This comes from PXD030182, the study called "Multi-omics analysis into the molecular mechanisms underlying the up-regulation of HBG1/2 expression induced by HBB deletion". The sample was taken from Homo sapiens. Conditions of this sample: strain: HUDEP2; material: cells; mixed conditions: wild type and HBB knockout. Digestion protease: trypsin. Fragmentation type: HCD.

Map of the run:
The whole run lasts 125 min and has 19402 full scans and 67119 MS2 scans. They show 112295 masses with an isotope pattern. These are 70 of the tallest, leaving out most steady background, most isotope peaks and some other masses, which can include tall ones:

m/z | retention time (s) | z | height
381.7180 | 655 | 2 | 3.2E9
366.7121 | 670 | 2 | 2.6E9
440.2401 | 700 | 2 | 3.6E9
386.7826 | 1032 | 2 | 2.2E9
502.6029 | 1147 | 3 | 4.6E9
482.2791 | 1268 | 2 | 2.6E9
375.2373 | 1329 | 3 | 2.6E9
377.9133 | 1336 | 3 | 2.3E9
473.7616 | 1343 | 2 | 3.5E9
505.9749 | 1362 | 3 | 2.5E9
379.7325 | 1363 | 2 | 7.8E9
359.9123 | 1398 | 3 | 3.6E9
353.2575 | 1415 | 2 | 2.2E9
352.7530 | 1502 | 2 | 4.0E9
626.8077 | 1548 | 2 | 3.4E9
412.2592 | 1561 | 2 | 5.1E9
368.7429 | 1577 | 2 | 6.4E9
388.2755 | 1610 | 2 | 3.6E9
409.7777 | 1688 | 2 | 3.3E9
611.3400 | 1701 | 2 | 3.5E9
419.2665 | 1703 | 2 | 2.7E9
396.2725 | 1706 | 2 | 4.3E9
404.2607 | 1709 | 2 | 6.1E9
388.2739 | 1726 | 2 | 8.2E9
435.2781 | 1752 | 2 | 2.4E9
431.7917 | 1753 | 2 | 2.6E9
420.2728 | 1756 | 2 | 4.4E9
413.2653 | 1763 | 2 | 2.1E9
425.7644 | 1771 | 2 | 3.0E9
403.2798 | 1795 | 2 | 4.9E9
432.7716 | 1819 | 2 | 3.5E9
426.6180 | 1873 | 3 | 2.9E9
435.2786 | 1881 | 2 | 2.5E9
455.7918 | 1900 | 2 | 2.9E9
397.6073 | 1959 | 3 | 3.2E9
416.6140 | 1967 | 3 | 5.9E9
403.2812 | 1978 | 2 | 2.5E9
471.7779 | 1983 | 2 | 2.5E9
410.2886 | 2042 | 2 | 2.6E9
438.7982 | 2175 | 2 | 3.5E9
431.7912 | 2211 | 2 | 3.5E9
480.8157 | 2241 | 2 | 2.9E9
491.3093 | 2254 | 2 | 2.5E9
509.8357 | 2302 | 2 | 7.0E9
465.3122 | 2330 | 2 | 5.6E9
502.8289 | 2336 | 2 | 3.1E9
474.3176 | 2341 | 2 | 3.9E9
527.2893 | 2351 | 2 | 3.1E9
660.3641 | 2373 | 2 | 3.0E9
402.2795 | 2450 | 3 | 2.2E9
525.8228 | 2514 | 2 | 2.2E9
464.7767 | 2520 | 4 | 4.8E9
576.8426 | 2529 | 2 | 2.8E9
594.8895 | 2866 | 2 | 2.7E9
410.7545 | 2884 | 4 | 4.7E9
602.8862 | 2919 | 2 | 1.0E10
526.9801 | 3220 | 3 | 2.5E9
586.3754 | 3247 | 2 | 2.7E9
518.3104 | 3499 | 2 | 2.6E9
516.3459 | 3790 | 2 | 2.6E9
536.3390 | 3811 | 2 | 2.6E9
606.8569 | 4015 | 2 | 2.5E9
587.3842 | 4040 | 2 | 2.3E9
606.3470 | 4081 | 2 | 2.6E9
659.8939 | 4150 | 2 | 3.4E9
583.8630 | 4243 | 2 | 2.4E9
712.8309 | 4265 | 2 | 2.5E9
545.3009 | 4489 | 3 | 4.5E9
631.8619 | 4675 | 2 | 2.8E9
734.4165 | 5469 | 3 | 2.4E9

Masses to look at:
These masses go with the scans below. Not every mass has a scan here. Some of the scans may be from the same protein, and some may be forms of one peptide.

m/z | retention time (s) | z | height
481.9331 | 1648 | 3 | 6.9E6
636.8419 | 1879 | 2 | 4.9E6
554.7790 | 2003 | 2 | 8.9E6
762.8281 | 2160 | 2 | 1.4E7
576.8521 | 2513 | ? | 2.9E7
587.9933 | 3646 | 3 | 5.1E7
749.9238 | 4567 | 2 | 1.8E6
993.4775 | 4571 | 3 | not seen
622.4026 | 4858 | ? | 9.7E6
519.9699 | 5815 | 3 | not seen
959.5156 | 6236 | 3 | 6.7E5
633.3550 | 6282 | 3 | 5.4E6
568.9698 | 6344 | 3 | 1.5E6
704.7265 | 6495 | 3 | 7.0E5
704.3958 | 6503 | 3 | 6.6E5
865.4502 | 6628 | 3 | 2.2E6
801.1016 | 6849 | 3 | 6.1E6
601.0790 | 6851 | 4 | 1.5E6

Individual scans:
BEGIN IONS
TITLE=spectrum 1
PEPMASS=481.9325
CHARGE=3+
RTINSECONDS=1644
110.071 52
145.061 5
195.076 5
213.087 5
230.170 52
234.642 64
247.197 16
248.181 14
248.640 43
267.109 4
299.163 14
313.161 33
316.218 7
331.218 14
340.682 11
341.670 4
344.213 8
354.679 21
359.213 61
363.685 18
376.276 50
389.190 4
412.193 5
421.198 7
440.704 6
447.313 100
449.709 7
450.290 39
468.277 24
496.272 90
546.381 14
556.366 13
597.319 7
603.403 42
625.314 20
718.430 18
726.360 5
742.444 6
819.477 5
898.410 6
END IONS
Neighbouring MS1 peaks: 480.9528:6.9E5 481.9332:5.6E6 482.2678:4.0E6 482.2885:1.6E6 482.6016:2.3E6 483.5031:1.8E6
What each peak is: y1 = 376.276, y2 = 447.313, y3 = 546.381, y4 = 603.403, y5 = 718.430, y6 = 819.477, b1 = 359.213, b2 = 496.272, b2^2 = 248.640, b3 = 625.314, b3^2 = 313.161, b4 = 726.360, b4^2 = 363.685, b5^2 = 421.198, b6 = 898.410, b6^2 = 449.709, b4-H2O^2 = 354.679, b5-H2O^2 = 412.193, b6-H2O^2 = 440.704, a1 = 331.218, a2 = 468.277, a3 = 597.319, HE internal = 267.109, imm. H = 110.071, whole tag = 230.170
Ranked matches:
- (tmt)-EHETN(deam)GVAK(tmt), 0.99
From: Signal transducer and activator of transcription 1-alpha/beta (STAT1, P42224)

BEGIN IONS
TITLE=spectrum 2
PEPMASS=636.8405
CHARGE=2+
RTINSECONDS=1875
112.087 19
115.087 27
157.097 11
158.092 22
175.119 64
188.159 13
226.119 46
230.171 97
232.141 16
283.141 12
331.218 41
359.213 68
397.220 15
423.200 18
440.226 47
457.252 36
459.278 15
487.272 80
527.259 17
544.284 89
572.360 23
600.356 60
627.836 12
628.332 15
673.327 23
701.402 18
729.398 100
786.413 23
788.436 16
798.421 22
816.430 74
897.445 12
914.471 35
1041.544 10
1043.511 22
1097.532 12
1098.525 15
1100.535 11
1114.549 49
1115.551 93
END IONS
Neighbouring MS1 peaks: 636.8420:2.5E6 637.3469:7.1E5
What each peak is: y1 = 175.119, y2 = 232.141, y4 = 457.252, y5 = 544.284, y6 = 673.327, y7 = 786.413, y8 = 914.471, b1 = 359.213, b2 = 487.272, b3 = 600.356, b4 = 729.398, b5 = 816.430, b7 = 1041.544, y1-NH3 = 158.092, y4-NH3 = 440.226, y5-NH3 = 527.259, y8-NH3 = 897.445, b5-H2O = 798.421, a1 = 331.218, a2 = 459.278, a3 = 572.360, a4 = 701.402, a5 = 788.436, precursor-H2O^2 = 627.836, precursor-NH3^2 = 628.332, PQ internal = 226.119, PQG internal = 283.141, imm. R-NH3 = 112.087, whole tag = 230.171
Ranked matches:
- (tmt)-EQLESPQGR, 0.99
From: tRNA-dihydrouridine(20) synthase [NAD(P)+]-like (DUS2, Q9NX74)

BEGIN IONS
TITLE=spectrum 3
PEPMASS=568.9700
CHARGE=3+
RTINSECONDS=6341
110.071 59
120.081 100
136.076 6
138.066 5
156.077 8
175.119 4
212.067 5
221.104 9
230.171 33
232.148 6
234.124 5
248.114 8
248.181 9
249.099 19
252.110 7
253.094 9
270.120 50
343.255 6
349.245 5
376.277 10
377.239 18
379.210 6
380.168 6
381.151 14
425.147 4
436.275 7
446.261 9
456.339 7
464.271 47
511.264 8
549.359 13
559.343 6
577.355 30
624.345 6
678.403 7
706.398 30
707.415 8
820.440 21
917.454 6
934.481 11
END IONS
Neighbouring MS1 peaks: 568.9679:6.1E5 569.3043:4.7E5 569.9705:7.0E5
What each peak is: y2 = 270.120, y4 = 511.264, y5 = 624.345, b1 = 377.239, b2 = 464.271, b3 = 577.355, b4 = 706.398, b5 = 820.440, b6 = 934.481, y2-H2O = 252.110, y2-NH3 = 253.094, y3-H2O = 380.168, y3-NH3 = 381.151, b2-H2O = 446.261, b3-H2O = 559.343, b6-NH3 = 917.454, a1 = 349.245, a2 = 436.275, a3 = 549.359, a4 = 678.403, LQH internal = 379.210, imm. H = 110.071, imm. F = 120.081, whole tag = 230.171
Ranked matches:
- (tmt)-FSLENNFLLQHN, 0.99
From: Signal transducer and activator of transcription 1-alpha/beta (STAT1, P42224)

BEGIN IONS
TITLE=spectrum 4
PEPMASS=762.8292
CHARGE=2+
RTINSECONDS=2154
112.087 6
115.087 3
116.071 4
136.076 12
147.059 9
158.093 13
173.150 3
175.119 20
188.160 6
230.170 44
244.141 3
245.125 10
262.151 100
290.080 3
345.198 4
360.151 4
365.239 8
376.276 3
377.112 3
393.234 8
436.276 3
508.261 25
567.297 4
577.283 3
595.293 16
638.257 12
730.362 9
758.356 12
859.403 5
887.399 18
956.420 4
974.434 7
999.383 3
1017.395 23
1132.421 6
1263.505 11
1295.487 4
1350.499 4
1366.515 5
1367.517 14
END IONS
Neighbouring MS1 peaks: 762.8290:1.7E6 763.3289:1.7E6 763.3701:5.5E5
What each peak is: y1 = 175.119, y2 = 262.151, y5 = 638.257, y8 = 1017.395, y9 = 1132.421, b1 = 393.234, b2 = 508.261, b3 = 595.293, b4 = 758.356, b5 = 887.399, b6 = 974.434, b8 = 1263.505, y1-NH3 = 158.093, y2-H2O = 244.141, y2-NH3 = 245.125, y3-NH3 = 360.151, y8-H2O = 999.383, b3-H2O = 577.283, b6-H2O = 956.420, a1 = 365.239, a3 = 567.297, a4 = 730.362, a5 = 859.403, C[+71.0371]D internal = 290.080, SC[+71.0371]D internal = 377.112, imm. R-NH3 = 112.087, imm. Y = 136.076, whole tag = 230.170
Ranked matches:
- [+229.1629]-YDSYESC[+71.0371]DSR, 0.90
From: A-kinase anchor protein 8-like (AKAP8L, Q9ULX6)

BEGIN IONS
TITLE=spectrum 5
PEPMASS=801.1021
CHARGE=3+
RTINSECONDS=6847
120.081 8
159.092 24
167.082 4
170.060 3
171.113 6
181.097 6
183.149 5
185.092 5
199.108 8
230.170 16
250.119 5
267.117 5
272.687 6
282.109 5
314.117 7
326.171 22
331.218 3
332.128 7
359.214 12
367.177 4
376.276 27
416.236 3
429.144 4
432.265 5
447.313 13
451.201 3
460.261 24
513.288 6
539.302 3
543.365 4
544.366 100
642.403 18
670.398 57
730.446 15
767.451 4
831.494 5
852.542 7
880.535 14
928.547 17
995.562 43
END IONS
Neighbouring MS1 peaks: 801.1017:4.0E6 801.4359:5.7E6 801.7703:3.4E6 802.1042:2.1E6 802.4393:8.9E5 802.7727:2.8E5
What each peak is: y1 = 376.276, y2 = 447.313, y3 = 544.366, y3^2 = 272.687, y4 = 730.446, y5 = 831.494, y6 = 928.547, b1 = 359.214, b2 = 460.261, b4 = 670.398, b5 = 767.451, b6 = 880.535, b7 = 995.562, b3-H2O = 539.302, a1 = 331.218, a2 = 432.265, a4 = 642.403, a6 = 852.542, PS-H2O internal = 167.082, TP-CO internal = 171.113, TP-H2O internal = 181.097, PS internal = 185.092, TP internal = 199.108, PSM(ox)-H2O internal = 314.117, PID internal = 326.171, PSM(ox) internal = 332.128, imm. F = 120.081, imm. W = 159.092, whole tag = 230.170
Ranked matches:
- (tmt)-ETPLPIDPSM(ox)FPTWPAK(tmt), 0.99
From: Cyclin-dependent kinase 11A (CDK11A, Q9UQ88) (or a close relative)

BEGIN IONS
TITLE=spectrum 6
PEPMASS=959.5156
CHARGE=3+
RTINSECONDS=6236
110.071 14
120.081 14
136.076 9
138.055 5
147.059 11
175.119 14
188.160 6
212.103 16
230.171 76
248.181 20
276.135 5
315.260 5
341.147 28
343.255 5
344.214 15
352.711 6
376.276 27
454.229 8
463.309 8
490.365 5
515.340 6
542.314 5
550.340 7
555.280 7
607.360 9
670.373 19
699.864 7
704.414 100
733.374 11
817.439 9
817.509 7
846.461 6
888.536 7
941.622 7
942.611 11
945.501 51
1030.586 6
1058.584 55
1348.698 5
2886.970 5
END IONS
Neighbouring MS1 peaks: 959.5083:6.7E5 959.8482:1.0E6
What each peak is: y1 = 376.276, y2 = 463.309, y3 = 550.340, y4 = 607.360, y5 = 704.414, y5^2 = 352.711, y7 = 888.536, b1 = 344.214, b3 = 542.314, b4 = 670.373, b5 = 817.439, b6 = 945.501, b7 = 1058.584, y11-NH3 = 1348.698, a7 = 1030.586, PN internal = 212.103, QF internal = 276.135, PNE internal = 341.147, LPNE internal = 454.229, PNELT internal = 555.280, imm. F = 120.081, whole tag = 230.171
Ranked matches:
- [+229.1629]-NPTQFQLPNELTC[+71.0371]TTALPGSSK[+229.1629], 0.90
From: PHD finger protein 12 (PHF12, Q96QT6)

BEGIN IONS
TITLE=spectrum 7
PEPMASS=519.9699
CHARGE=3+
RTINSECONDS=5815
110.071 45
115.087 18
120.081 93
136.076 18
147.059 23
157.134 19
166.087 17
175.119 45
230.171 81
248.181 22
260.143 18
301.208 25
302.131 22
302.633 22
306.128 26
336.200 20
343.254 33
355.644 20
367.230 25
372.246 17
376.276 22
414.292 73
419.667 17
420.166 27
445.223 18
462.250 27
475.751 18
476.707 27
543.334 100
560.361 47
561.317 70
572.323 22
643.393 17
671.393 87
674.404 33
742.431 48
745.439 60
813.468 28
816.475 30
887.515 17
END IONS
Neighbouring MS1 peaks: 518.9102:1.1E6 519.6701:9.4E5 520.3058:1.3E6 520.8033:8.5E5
What each peak is: y1 = 175.119, y3 = 462.250, y4 = 561.317, y5 = 674.404, y6 = 745.439, y7 = 816.475, y8 = 887.515, b1 = 343.254, b2 = 414.292, b3 = 543.334, b4 = 671.393, b5 = 742.431, b6 = 813.468, y3-NH3 = 445.223, whole tag = 230.171
Ranked matches:
- [+229.1629]-LAEQAAAIVC[+71.0371]LR, 0.90
From: tRNA-dihydrouridine(20) synthase [NAD(P)+]-like (DUS2, Q9NX74)

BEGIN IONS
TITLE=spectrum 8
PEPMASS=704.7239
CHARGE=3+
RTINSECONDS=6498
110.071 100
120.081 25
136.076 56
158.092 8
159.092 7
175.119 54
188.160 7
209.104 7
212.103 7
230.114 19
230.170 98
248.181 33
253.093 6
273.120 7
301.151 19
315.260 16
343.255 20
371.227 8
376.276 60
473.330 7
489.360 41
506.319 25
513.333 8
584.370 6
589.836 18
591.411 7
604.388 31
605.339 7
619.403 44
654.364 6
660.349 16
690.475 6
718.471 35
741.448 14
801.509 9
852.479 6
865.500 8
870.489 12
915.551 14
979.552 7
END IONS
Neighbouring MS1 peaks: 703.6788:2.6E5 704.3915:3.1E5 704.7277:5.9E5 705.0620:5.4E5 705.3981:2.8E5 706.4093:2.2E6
What each peak is: y1 = 376.276, y2 = 489.360, y3 = 604.388, y4 = 741.448, y4^2 = 371.227, y5 = 870.489, b1 = 343.255, b2 = 506.319, b3 = 619.403, b4 = 718.471, b5 = 865.500, b6 = 979.552, y5-H2O = 852.479, b5-CH4SO = 801.509, b6-CH4SO = 915.551, a1 = 315.260, a3 = 591.411, a4 = 690.475, HD internal = 253.093, imm. H = 110.071, imm. Y = 136.076, whole tag = 230.170
Ranked matches:
- (tmt)-IYIVM(ox)NYVEHDLK(tmt) as its M+1 isotope, 0.95
From: Cyclin-dependent kinase 11A (CDK11A, Q9UQ88) (or a close relative)

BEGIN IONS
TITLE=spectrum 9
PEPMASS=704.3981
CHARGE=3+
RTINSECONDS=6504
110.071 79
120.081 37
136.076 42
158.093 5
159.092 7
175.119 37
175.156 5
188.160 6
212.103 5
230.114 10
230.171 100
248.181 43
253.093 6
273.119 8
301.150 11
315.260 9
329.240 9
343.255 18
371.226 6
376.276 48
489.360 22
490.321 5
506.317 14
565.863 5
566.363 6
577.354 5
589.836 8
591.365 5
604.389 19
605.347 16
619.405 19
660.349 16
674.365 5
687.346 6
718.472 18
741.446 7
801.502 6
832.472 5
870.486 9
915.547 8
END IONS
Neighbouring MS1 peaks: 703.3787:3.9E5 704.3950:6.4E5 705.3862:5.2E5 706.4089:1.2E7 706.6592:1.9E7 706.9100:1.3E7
What each peak is: y1 = 376.276, y2 = 489.360, y3 = 604.389, y4 = 741.446, y4^2 = 371.226, y5 = 870.486, b1 = 343.255, b2 = 506.317, b3 = 619.405, b4 = 718.472, b6-CH4SO = 915.547, a1 = 315.260, HD internal = 253.093, imm. H = 110.071, imm. Y = 136.076, whole tag = 230.171
Ranked matches:
- (tmt)-IYIVM(ox)NYVEHDLK(tmt), 0.90
From: Cyclin-dependent kinase 11A (CDK11A, Q9UQ88) (or a close relative)

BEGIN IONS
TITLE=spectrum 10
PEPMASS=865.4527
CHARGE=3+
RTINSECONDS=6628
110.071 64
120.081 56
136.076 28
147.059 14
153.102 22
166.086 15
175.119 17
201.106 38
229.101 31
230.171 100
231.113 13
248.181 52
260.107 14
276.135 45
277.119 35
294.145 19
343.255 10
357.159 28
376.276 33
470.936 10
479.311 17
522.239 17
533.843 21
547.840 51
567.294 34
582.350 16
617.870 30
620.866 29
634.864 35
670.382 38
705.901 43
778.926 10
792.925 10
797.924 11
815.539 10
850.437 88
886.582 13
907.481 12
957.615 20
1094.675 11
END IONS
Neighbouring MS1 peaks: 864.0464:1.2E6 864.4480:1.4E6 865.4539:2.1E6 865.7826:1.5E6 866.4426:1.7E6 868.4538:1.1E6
What each peak is: y1 = 166.086, y2 = 294.145, y4 = 522.239, b3 = 815.539, b4 = 886.582, b5 = 957.615, b5^2 = 479.311, b6 = 1094.675, b6^2 = 547.840, b7^2 = 634.864, b8^2 = 670.382, b9^2 = 705.901, b10^2 = 792.925, b11^2 = 850.437, y2-H2O = 276.135, y2-NH3 = 277.119, PM-CO internal = 201.106, PM internal = 229.101, MQ internal = 260.107, PMQ internal = 357.159, imm. H = 110.071, imm. F = 120.081, whole tag = 230.171
Ranked matches:
- [+229.1629]-K[+229.1629]VEAAHC[+71.0371]AAC[+71.0371]DLFIPMQF, 0.90
From: A-kinase anchor protein 8-like (AKAP8L, Q9ULX6)

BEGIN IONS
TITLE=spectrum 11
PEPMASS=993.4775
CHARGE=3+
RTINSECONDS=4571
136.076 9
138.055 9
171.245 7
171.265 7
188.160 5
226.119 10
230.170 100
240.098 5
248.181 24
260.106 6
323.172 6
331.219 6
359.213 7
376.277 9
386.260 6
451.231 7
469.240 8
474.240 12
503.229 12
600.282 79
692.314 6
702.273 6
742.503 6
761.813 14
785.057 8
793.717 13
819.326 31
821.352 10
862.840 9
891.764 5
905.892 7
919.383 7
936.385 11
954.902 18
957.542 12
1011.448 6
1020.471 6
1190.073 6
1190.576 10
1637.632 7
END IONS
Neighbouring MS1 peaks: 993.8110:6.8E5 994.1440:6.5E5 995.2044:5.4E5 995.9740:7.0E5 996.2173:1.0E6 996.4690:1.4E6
What each peak is: y4 = 503.229, y5 = 600.282, y6 = 957.542, b1 = 359.213, b2 = 474.240, b4 = 692.314, b5 = 821.352, b6 = 936.385, b11^2 = 761.813, b12 = 1637.632, b12^2 = 819.326, b13^2 = 862.840, b14^2 = 919.383, b15^2 = 954.902, b16^2 = 1011.448, b17^2 = 1190.073, y2-H2O = 260.106, a1 = 331.219, PQ internal = 226.119, PPQ internal = 323.172, PPQQ internal = 451.231, whole tag = 230.170, b17^2 isotope = 1190.576
Ranked matches:
- (tmt)-EDSMEDRGEEDDSLAIK(tmt)PPQQM, 0.99
From: Cyclin-dependent kinase 11A (CDK11A, Q9UQ88) (or a close relative)

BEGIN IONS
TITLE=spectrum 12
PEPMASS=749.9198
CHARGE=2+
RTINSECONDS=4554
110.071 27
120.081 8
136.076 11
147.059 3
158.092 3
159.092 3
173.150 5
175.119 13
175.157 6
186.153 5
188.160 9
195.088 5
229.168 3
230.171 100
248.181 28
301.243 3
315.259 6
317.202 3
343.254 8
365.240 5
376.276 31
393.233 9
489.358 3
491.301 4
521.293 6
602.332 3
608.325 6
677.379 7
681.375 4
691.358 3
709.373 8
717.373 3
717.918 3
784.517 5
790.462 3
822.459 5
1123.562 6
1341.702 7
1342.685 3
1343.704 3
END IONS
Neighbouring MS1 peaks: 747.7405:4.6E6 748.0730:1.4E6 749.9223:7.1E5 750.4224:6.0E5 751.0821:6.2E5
What each peak is: y1 = 376.276, y2 = 491.301, y3 = 677.379, y4 = 790.462, b1 = 393.233, b2 = 521.293, b3 = 608.325, b4 = 709.373, b5 = 822.459, b7 = 1123.562, b4-H2O = 691.358, a1 = 365.240, a4 = 681.375, imm. Y = 136.076, imm. W = 159.092, whole tag = 230.171
Ranked matches:
- (tmt)-YQSTLWDK(tmt), 0.99
From: tRNA-dihydrouridine(20) synthase [NAD(P)+]-like (DUS2, Q9NX74)

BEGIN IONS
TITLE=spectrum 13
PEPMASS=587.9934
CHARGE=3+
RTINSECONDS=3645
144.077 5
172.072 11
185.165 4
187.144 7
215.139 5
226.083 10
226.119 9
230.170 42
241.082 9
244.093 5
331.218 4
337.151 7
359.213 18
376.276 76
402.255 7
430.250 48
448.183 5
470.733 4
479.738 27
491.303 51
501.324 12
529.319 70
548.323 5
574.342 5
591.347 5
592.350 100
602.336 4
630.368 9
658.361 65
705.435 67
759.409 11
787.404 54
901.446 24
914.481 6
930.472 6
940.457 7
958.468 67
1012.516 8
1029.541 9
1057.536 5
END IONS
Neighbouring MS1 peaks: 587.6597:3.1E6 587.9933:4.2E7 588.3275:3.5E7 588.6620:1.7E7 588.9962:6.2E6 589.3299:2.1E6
What each peak is: y1 = 376.276, y2 = 491.303, y3 = 592.350, y4 = 705.435, b1 = 359.213, b2 = 430.250, b3 = 529.319, b4 = 658.361, b5 = 787.404, b6 = 901.446, b7 = 958.468, b8 = 1057.536, y3-H2O = 574.342, b7-H2O = 940.457, a1 = 331.218, a2 = 402.255, a3 = 501.324, a4 = 630.368, a5 = 759.409, a7 = 930.472, a8 = 1029.541, NG-CO internal = 144.077, NG internal = 172.072, IT-CO internal = 187.144, IT internal = 215.139, EN-H2O internal = 226.083, EN internal = 244.093, whole tag = 230.170
Ranked matches:
- (tmt)-EAVEENGVITDK(tmt), 0.99
From: Lymphokine-activated killer T-cell-originated protein kinase (PBK, Q96KB5)

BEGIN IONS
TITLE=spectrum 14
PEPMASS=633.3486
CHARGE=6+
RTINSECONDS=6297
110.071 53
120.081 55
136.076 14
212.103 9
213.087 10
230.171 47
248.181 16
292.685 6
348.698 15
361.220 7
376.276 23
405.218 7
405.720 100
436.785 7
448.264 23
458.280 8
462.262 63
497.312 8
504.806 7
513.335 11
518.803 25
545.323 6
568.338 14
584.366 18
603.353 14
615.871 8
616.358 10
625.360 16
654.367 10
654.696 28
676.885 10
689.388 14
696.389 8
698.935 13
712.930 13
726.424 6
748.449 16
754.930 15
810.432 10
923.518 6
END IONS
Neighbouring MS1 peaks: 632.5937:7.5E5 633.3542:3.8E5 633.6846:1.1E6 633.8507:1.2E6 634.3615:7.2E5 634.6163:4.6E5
What each peak is: no assignments
Ranked matches: no peptide assigned

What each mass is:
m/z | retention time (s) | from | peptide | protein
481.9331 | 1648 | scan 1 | (tmt)-EHETN(deam)GVAK(tmt) | STAT1
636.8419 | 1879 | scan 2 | (tmt)-EQLESPQGR | DUS2
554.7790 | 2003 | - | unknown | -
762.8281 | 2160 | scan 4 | [+229.1629]-YDSYESC[+71.0371]DSR | AKAP8L
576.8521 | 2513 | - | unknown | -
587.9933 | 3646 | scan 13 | (tmt)-EAVEENGVITDK(tmt) | PBK
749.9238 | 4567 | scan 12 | (tmt)-YQSTLWDK(tmt) | DUS2
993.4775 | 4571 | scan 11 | (tmt)-EDSMEDRGEEDDSLAIK(tmt)PPQQM | CDK11A (or a close relative)
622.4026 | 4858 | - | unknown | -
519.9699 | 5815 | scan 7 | [+229.1629]-LAEQAAAIVC[+71.0371]LR | DUS2
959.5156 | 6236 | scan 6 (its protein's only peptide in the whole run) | [+229.1629]-NPTQFQLPNELTC[+71.0371]TTALPGSSK[+229.1629] | PHF12 (rests on one peptide)
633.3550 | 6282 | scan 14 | unknown | -
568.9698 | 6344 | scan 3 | (tmt)-FSLENNFLLQHN | STAT1
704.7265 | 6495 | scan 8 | (tmt)-IYIVM(ox)NYVEHDLK(tmt) as its M+1 isotope | CDK11A (or a close relative)
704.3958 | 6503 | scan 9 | (tmt)-IYIVM(ox)NYVEHDLK(tmt) | CDK11A (or a close relative)
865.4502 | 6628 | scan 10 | [+229.1629]-K[+229.1629]VEAAHC[+71.0371]AAC[+71.0371]DLFIPMQF | AKAP8L
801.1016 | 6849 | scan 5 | (tmt)-ETPLPIDPSM(ox)FPTWPAK(tmt) | CDK11A (or a close relative)
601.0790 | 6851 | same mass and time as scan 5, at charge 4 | (tmt)-ETPLPIDPSM(ox)FPTWPAK(tmt) | CDK11A (or a close relative)

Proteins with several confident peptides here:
- Scans 1 and 3: 2 peptides of Signal transducer and activator of transcription 1-alpha/beta (STAT1, P42224). These scans cover residues 71-82 and 181-189 of its 750 residues.
- Scans 2, 7 and 12: 3 peptides of tRNA-dihydrouridine(20) synthase [NAD(P)+]-like (DUS2, Q9NX74). These scans cover residues 291-299, 410-417 and 421-432 of its 493 residues.
- Scans 4 and 10: 2 peptides of A-kinase anchor protein 8-like (AKAP8L, Q9ULX6). These scans cover residues 122-131 and 478-495 of its 646 residues.
- Scans 5, 8, 9 and 11: 3 peptides of Cyclin-dependent kinase 11A (CDK11A, Q9UQ88). These scans cover residues 70-91, 500-512 and 713-729 of its 783 residues. Each could also come from a close relative.